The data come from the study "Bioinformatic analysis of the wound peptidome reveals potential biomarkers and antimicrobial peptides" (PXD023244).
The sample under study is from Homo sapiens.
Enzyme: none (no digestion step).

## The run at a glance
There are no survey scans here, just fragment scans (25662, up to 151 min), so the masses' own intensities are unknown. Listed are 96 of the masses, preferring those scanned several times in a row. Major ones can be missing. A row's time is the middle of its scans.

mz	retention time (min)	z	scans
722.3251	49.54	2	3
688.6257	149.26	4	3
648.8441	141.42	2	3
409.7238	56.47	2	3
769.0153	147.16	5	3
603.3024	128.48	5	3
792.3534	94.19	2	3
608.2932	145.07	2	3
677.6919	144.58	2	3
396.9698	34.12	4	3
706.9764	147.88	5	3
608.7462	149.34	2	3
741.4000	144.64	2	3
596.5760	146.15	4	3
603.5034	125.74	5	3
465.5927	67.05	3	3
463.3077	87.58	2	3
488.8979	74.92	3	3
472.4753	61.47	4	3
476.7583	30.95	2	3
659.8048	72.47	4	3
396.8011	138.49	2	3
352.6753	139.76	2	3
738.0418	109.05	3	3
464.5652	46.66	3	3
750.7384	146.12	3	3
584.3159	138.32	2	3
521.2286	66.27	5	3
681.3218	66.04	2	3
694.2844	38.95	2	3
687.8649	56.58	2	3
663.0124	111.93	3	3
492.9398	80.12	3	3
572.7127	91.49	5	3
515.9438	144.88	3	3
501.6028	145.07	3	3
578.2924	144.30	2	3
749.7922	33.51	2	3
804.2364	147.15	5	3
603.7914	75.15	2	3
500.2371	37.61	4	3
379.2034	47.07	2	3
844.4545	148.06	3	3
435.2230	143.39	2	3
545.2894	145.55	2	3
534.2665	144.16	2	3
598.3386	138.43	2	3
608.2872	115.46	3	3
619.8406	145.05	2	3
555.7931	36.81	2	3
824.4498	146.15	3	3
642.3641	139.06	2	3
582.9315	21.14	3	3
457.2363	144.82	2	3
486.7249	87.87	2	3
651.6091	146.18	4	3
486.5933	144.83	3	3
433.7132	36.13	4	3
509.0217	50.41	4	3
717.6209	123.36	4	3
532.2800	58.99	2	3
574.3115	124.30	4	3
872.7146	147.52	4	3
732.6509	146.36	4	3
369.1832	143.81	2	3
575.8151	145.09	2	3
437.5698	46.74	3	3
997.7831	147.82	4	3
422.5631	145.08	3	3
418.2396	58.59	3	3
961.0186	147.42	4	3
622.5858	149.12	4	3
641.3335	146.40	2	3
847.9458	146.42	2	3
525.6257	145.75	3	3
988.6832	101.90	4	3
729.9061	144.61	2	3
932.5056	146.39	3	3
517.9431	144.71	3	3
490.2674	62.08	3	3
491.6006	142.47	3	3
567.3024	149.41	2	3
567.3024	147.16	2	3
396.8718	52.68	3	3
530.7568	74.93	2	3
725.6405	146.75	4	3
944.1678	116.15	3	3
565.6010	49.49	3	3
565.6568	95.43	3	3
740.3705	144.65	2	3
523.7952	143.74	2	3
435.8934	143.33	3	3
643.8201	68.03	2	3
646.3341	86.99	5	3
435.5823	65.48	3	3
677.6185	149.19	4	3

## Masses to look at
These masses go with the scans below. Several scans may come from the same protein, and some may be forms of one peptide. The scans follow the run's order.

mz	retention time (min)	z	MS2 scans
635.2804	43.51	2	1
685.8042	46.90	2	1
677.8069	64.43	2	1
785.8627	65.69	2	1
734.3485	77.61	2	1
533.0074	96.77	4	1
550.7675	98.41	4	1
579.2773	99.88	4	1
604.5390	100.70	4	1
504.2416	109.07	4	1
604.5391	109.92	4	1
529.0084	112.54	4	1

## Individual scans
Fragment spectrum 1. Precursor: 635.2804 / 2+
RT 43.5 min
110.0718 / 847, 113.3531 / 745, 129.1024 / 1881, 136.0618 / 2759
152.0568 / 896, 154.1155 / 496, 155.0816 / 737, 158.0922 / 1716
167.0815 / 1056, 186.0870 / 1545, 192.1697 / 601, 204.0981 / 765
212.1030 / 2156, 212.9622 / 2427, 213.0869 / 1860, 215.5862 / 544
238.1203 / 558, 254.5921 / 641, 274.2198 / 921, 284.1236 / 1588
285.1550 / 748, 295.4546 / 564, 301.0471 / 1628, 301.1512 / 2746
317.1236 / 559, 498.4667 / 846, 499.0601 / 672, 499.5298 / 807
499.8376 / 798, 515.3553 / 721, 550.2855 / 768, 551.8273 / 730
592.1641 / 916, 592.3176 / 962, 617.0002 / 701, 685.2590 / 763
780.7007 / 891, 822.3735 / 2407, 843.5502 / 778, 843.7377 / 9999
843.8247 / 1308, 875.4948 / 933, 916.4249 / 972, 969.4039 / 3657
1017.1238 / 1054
Ranking: {"NAVAHVDDM(+15.99)PNA": "very strong, 99%"}
Annotation: 969.4039 b9 | 301.1512 y3 | 822.3735 b8 | 158.0922 a2 | 284.1236 y3-17 | 186.0870 b2 | 592.3176 b6 | 110.0718 imm H | 204.0981 y2 | 285.1550 b3

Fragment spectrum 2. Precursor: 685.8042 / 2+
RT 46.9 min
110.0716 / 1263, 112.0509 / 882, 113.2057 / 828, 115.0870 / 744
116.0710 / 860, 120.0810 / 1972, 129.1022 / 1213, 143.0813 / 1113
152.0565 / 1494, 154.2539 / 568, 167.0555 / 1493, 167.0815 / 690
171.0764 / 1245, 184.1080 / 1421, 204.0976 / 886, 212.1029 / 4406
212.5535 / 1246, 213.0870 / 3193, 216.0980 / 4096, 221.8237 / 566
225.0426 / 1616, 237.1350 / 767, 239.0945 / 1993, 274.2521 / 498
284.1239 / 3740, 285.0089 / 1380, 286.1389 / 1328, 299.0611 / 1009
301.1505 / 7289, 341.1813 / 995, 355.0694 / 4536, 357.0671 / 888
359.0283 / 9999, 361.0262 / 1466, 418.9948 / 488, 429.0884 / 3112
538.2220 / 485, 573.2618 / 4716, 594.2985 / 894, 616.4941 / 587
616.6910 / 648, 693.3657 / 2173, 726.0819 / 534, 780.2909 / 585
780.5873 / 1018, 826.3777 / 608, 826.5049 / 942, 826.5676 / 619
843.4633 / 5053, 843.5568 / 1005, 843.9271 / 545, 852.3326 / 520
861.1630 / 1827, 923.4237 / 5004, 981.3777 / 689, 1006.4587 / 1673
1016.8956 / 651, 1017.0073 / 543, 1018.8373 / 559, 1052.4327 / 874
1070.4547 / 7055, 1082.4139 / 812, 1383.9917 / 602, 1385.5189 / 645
Against scan 1, this peptide measures about 101.05 Da heavier. Recurring here: scan 1's y2 and y3. Shifted by that mass: scan 1's b6 to 693.3657 (b7 here), b8 to 923.4237 (b9 here), b9 to 1070.4547 (b10 here).
Ranking: {"TNAVAHVDDM(+15.99)PNA": "very strong, 99%"}
Annotation: 301.1505 y3 | 1070.4547 b10 | 923.4237 b9 | 216.0980 b2 | 284.1239 y3-17 | 693.3657 b7 | 1006.4587 b10-64 | 110.0716 imm H | 594.2985 b6 | 204.0976 y2

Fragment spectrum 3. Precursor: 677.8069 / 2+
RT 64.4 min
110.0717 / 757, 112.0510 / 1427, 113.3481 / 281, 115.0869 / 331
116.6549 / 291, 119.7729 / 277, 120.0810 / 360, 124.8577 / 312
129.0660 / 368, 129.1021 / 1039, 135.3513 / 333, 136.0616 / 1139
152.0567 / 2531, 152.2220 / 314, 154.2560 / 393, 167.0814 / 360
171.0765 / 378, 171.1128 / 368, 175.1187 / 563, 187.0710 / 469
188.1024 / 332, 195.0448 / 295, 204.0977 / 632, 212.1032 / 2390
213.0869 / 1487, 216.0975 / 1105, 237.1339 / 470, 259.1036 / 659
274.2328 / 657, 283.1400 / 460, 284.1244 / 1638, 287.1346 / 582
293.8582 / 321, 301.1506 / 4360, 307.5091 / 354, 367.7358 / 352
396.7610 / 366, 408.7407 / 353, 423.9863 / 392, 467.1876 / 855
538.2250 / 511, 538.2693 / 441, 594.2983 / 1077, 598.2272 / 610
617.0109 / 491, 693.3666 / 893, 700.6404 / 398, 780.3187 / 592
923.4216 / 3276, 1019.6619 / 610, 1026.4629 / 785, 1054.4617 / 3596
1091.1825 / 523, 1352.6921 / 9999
Compared with scan 2, this peptide measures about 15.99 Da lighter. Shared peaks include scan 2's b2, b6, b7, b9, y2 and y3. Moved by the same mass: that scan's b10 to 1054.4617.
Ranking: {"TNAVAHVDDMPNA": "very strong, 99%"}
Annotation: 301.1506 y3 | 1054.4617 b10 | 923.4216 b9 | 284.1244 y3-17 | 216.0975 b2 | 594.2983 b6 | 693.3666 b7 | 467.1876 internal HVDD | 1026.4629 a10 | 110.0717 imm H | 204.0977 y2 | 287.1346 b3 | 187.0710 y2-17 | 283.1400 y3-18 | 188.1024 a2

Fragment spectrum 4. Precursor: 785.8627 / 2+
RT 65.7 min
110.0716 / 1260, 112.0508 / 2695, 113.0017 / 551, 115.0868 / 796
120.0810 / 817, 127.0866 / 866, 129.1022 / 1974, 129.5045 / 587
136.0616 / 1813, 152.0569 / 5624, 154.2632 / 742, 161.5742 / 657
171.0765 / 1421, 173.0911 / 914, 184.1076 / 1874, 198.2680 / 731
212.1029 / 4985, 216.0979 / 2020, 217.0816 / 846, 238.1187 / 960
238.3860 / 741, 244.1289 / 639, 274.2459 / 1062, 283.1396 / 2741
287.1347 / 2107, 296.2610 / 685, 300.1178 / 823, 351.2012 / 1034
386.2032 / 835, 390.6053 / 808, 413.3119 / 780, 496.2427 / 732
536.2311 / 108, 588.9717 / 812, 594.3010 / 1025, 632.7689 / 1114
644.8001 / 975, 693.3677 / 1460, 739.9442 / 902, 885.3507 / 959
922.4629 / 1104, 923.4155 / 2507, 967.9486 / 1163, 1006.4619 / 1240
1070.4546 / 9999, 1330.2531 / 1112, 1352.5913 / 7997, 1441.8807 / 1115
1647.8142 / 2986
Compared with scan 2, the neutral mass is about 200.12 Da heavier. Shared peaks include that scan's b2, b6, b7, b9 and b10.
Ranking: {"TNAVAHVDDM(+15.99)PNALS": "very strong, 99%"}
Annotation: 1070.4546 b10 | 1352.5913 b13 | 283.1396 internal PNA | 923.4155 b9 | 287.1347 b3 | 216.0979 b2 | 693.3677 b7 | 110.0716 imm H | 1006.4619 b10-64 | 632.7689 b12-17^2 | 594.3010 b6 | 386.2032 b4

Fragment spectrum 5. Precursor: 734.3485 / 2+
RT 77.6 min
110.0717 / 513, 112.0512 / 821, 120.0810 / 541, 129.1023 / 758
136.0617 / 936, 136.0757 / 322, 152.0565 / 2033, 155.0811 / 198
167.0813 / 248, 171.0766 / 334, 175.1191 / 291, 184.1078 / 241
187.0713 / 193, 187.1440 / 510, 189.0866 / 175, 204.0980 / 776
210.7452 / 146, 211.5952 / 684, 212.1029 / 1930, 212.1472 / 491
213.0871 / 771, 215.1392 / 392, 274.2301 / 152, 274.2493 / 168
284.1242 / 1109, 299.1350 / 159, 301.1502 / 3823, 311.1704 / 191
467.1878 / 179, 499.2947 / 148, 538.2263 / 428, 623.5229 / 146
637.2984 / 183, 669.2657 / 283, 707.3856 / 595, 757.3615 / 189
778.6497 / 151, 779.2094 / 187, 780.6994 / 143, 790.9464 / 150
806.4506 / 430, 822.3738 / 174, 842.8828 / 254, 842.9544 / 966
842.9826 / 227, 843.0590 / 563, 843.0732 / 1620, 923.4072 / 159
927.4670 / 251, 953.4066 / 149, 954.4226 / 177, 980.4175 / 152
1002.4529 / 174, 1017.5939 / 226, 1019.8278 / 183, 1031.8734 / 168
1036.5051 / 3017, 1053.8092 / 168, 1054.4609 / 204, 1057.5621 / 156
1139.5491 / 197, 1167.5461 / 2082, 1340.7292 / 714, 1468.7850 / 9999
Against scan 3, this peptide measures about 113.08 Da heavier. Shared peaks include that scan's y2 and y3. Shifted by that mass: scan 3's b6 to 707.3856 (b7 here), b7 to 806.4506 (b8 here), b9 to 1036.5051 (b10 here), b10 to 1167.5461 (b11 here).
Ranking: {"LTNAVAHVDDMPNA": "very strong, 99%"}
Annotation: 301.1502 y3 | 1036.5051 b10 | 1167.5461 b11 | 284.1242 y3-17 | 204.0980 y2 | 707.3856 b7 | 110.0717 imm H | 187.1440 a2 | 806.4506 b8 | 215.1392 b2 | 1139.5491 a11 | 187.0713 y2-17 | 311.1704 b3-18 | 467.1878 internal HVDD

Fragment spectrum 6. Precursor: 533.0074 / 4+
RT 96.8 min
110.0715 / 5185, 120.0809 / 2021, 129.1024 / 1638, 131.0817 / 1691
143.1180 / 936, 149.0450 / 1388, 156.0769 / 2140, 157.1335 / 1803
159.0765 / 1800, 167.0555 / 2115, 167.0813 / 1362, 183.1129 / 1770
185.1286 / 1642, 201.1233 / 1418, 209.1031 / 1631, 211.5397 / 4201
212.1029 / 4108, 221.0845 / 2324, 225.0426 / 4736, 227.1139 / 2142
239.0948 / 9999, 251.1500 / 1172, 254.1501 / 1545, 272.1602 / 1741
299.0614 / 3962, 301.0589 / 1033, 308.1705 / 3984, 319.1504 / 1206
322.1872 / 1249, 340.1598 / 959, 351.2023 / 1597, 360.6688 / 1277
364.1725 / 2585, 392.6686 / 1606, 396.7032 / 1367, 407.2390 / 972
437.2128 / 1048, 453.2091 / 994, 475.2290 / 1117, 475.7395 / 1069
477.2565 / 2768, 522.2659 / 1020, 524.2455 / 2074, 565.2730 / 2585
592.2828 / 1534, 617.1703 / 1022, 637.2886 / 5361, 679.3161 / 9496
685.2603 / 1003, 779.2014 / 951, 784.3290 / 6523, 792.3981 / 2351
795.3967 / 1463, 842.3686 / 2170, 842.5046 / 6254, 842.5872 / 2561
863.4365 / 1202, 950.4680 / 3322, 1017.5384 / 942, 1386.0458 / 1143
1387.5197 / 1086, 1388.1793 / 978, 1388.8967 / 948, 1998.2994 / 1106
Ranking: {"VAHVDDM(+15.99)PNALSALSDLHAH": "very strong, 99%"}
Annotation: 679.3161 y6 | 784.3290 b7 | 637.2886 b6 | 110.0715 imm H | 308.1705 b3 | 950.4680 y9 | 477.2565 y4 | 364.1725 y3 | 792.3981 y7 | 227.1139 y2 | 156.0769 y1 | 272.1602 internal ALS | 209.1031 y2-18 | 392.6686 b7^2 | 254.1501 internal ALS-18 | 592.2828 y5 | 396.7032 y7^2 | 322.1872 internal LHA | 319.1504 b6^2 | 863.4365 y8 | 475.7395 y9^2 | 437.2128 internal DLHA | 522.2659 b5 | 453.2091 internal SDLH | 407.2390 b4 | 340.1598 y6^2 | 143.1180 a2

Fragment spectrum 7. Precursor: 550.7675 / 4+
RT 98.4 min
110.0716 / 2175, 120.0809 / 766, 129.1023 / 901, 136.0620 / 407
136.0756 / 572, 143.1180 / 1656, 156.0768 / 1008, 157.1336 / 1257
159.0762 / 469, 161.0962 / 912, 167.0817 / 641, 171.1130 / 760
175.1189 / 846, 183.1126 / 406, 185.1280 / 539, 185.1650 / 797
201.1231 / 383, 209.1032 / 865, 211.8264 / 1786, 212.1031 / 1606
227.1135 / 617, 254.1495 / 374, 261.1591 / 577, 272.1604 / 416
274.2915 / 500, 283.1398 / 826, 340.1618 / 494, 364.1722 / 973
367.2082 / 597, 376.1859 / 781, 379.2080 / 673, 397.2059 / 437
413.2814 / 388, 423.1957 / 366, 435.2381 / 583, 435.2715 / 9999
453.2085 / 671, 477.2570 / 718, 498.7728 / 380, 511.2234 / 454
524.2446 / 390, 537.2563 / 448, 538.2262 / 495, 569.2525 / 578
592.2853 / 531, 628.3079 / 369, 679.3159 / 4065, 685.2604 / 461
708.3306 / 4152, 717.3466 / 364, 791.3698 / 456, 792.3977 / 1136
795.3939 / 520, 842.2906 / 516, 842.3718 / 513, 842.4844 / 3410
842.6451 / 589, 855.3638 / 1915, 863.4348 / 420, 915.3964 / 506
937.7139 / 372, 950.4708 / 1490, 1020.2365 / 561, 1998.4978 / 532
Against scan 6, the neutral mass is about 71.04 Da heavier. Shared peaks include scan 6's y3, y4, y5, y6, y6^2, y7, y8 and y9. Moved by the same mass: scan 6's b3 to 379.2080 (b4 here), b6 to 708.3306 (b7 here), b7 to 855.3638 (b8 here).
Ranking: {"AVAHVDDM(+15.99)PNALSALSDLHAH": "very strong, 99%"}
Annotation: 708.3306 b7 | 679.3159 y6 | 110.0716 imm H | 855.3638 b8 | 143.1180 a2 | 950.4708 y9 | 792.3977 y7 | 156.0768 y1 | 364.1722 y3 | 209.1032 y2-18 | 283.1398 internal PNA | 171.1130 b2 | 477.2570 y4 | 379.2080 b4 | 453.2085 internal SDLH | 227.1135 y2 | 569.2525 b11^2 | 592.2853 y5 | 340.1618 y6^2 | 791.3698 b8-64 | 863.4348 y8 | 272.1604 internal ALS | 254.1495 internal ALS-18 | 423.1957 internal AHVD

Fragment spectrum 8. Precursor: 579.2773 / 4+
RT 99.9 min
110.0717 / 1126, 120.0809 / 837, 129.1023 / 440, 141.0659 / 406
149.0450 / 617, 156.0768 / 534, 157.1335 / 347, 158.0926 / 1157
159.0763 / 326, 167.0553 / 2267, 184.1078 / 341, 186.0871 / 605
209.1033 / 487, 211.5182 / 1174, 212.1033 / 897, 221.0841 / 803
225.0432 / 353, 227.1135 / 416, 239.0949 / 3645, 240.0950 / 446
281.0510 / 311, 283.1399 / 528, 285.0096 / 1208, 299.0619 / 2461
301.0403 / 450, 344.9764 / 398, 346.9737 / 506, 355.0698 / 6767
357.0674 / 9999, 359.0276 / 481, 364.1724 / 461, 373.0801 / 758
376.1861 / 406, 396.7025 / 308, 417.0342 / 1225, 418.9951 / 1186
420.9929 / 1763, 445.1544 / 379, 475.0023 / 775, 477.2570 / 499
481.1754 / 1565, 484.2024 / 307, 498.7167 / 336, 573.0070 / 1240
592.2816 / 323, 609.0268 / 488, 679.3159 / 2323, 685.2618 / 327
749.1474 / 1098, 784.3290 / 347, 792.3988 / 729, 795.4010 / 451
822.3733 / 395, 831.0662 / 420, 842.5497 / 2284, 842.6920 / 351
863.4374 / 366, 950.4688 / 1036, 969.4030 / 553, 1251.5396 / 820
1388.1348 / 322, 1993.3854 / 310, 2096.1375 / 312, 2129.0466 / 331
Against scan 7, the neutral mass is about 114.04 Da heavier. Recurring here: scan 7's y2, y3, y4, y5, y6, y7, y8 and y9. Shifted by that mass: scan 7's b7 to 822.3733 (b8 here), b8 to 969.4030 (b9 here).
Ranking: {"NAVAHVDDM(+15.99)PNALSALSDLHAH": "very strong, 99%"}
Annotation: 679.3159 y6 | 158.0926 a2 | 110.0717 imm H | 950.4688 y9 | 1251.5396 b12 | 792.3988 y7 | 186.0871 b2 | 969.4030 b9 | 156.0768 y1 | 477.2570 y4 | 209.1033 y2-18 | 364.1724 y3 | 227.1135 y2 | 822.3733 b8 | 863.4374 y8 | 592.2816 y5 | 396.7025 y7^2

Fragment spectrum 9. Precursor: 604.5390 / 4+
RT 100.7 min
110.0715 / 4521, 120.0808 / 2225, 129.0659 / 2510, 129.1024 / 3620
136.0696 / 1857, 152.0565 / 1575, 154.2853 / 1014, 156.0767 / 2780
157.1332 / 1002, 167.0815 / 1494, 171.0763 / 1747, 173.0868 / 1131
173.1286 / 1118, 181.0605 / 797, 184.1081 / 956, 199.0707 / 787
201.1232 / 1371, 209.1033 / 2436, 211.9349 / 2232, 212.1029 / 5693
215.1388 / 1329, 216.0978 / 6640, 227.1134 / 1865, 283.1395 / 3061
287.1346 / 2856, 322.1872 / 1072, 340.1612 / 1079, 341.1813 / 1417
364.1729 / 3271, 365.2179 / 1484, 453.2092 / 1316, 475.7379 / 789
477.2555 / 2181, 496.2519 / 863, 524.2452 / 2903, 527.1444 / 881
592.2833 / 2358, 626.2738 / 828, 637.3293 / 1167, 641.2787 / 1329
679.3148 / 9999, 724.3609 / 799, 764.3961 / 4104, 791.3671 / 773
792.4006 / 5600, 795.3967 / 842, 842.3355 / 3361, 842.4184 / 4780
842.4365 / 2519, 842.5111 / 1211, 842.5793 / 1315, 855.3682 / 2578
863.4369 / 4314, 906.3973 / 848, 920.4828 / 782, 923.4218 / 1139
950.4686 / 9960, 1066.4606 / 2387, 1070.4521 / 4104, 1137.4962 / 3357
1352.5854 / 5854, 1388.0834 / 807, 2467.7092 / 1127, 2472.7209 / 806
Compared with scan 8, the neutral mass is about 101.05 Da heavier. Recurring here: that scan's y2, y3, y4, y5, y6, y7, y8 and y9. Shifted by that mass: that scan's b2 to 287.1346 (b3 here), b8 to 923.4218 (b9 here), b9 to 1070.4521 (b10 here), b12 to 1352.5854 (b13 here).
Ranking: {"TNAVAHVDDM(+15.99)PNALSALSDLHAH": "very strong, 99%"}
Annotation: 679.3148 y6 | 950.4686 y9 | 216.0978 b2 | 1352.5854 b13 | 212.1029 internal PN | 792.4006 y7 | 110.0715 imm H | 863.4369 y8 | 1070.4521 b10 | 364.1729 y3 | 283.1395 internal PNA | 287.1346 b3 | 156.0767 y1 | 209.1033 y2-18 | 592.2833 y5 | 477.2555 y4 | 227.1134 y2 | 201.1232 internal LS | 641.2787 b12^2 | 453.2092 b9-18^2 | 923.4218 b9 | 173.1286 internal LS-28 | 340.1612 y6^2 | 322.1872 internal LHA | 184.1081 internal PN-28 | 906.3973 b9-17 | 475.7379 y9^2 | 199.0707 b2-17 | 791.3671 b8-17

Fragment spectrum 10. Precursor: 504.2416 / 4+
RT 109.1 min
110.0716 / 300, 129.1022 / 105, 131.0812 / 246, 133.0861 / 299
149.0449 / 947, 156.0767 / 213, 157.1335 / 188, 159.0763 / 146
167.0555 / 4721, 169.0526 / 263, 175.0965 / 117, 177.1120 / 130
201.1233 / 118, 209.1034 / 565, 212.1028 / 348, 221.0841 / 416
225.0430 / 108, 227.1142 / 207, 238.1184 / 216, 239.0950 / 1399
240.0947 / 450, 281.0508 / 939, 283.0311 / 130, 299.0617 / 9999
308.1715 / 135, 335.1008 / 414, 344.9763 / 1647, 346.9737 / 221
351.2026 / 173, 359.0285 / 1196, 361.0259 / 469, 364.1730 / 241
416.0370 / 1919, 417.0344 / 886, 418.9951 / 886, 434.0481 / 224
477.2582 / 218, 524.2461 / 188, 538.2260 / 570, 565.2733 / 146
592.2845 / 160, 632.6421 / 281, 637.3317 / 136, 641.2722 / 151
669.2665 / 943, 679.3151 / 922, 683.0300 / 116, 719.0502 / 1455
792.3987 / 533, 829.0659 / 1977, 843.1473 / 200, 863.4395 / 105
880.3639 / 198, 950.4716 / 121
Against scan 6, this peptide measures about 115.06 Da lighter. Recurring here: scan 6's y2, y3, y4, y5, y6, y7, y8 and y9. Moved by the same mass: that scan's b7 to 669.2665 (b6 here).
Ranking: {"AHVDDMPNALSALSDLHAH": "strong, 90%"}
Annotation: 669.2665 b6 | 679.3151 y6 | 538.2260 b5 | 209.1034 b2 | 792.3987 y7 | 212.1028 b4^2 | 110.0716 imm H | 364.1730 y3 | 477.2582 y4 | 156.0767 y1 | 227.1142 y2 | 880.3639 b8 | 592.2845 y5 | 641.2722 a6 | 308.1715 b3 | 950.4716 y9 | 863.4395 y8

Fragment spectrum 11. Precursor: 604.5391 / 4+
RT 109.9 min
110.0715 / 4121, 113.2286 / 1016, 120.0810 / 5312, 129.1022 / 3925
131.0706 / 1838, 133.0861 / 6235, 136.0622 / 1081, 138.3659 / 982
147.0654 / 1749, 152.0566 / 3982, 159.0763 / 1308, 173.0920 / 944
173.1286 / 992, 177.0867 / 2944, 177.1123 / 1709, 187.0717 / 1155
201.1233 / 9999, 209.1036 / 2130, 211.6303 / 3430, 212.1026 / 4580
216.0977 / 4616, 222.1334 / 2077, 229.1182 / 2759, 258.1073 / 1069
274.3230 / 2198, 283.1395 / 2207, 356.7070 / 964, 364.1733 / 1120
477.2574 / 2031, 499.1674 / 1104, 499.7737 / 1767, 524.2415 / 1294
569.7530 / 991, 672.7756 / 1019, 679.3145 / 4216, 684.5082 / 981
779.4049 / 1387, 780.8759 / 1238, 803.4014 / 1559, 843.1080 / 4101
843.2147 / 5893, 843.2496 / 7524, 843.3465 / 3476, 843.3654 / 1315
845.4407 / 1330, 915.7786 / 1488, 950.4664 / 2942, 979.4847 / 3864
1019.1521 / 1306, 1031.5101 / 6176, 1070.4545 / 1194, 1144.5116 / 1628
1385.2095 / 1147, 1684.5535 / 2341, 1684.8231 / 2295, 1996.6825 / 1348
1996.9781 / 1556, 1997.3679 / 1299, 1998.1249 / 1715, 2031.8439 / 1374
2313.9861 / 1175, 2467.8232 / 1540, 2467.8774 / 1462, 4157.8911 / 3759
The same precursor as scan 9, but 9 min later. Shared peaks include that scan's b2, b10, y3, y4, y6 and y9.
Ranking: {"TNAVAHVDDM(+15.99)PNALSALSDLHAH": "strong, 90%"}
Annotation: 216.0977 b2 | 679.3145 y6 | 110.0715 imm H | 950.4664 y9 | 209.1036 y2-18 | 477.2574 y4 | 1070.4545 b10 | 364.1733 y3

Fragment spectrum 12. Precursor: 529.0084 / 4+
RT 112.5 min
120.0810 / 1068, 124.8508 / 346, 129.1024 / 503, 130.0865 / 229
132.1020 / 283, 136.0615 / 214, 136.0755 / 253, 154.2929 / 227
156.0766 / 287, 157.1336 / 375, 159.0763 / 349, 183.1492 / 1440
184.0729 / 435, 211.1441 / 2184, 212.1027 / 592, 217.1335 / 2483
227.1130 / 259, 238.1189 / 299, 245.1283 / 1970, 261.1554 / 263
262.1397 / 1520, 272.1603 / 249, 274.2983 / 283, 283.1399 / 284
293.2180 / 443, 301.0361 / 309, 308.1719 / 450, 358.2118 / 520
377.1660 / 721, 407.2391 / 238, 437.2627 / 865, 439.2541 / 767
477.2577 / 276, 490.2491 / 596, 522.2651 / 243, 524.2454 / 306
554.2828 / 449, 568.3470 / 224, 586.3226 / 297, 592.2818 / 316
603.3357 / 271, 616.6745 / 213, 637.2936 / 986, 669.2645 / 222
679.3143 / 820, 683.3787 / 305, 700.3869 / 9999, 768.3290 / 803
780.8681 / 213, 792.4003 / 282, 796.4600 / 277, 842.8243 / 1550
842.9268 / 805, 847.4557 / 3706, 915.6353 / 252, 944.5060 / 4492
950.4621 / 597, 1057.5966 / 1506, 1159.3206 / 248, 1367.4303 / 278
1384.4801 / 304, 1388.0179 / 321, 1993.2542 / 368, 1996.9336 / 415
Relative to scan 6, the neutral mass is about 16.00 Da lighter. Shared peaks include that scan's b6, y1, y2, y4, y5, y6, y7 and y9. Moved by the same mass: that scan's b7 to 768.3290.
Ranking: {"VAHVDDMPNALSALSDLHAH": "strong, 90%"}
Annotation: 637.2936 b6 | 679.3143 y6 | 768.3290 b7 | 950.4621 y9 | 308.1719 b3 | 1996.9336 y19-17 | 592.2818 y5 | 156.0766 y1 | 792.4003 y7 | 477.2577 y4 | 227.1130 y2 | 522.2651 b5 | 407.2391 b4

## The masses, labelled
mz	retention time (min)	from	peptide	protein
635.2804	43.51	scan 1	NAVAHVDDM(+15.99)PNA	HBA1 (or a close relative)
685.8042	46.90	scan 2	TNAVAHVDDM(+15.99)PNA	HBA1 (or a close relative)
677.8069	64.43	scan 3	TNAVAHVDDMPNA	HBA1 (or a close relative)
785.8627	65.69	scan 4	TNAVAHVDDM(+15.99)PNALS	HBA1 (or a close relative)
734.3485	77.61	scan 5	LTNAVAHVDDMPNA	HBA1 (or a close relative)
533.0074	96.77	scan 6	VAHVDDM(+15.99)PNALSALSDLHAH	HBA1 (or a close relative)
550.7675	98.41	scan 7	AVAHVDDM(+15.99)PNALSALSDLHAH	HBA1 (or a close relative)
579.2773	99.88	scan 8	NAVAHVDDM(+15.99)PNALSALSDLHAH	HBA1 (or a close relative)
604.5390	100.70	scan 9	TNAVAHVDDM(+15.99)PNALSALSDLHAH	HBA1 (or a close relative)
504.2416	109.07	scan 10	AHVDDMPNALSALSDLHAH	HBA1 (or a close relative)
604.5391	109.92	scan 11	TNAVAHVDDM(+15.99)PNALSALSDLHAH	HBA1 (or a close relative)
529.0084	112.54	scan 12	VAHVDDMPNALSALSDLHAH	HBA1 (or a close relative)

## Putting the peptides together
- Scans 1, 2, 3, 4, 5, 6, 7, 8, 9, 10, 11 and 12: 9 peptides of Hemoglobin subunit alpha (HBA1, P69905). These scans cover residues 67-90 of its 142 residues.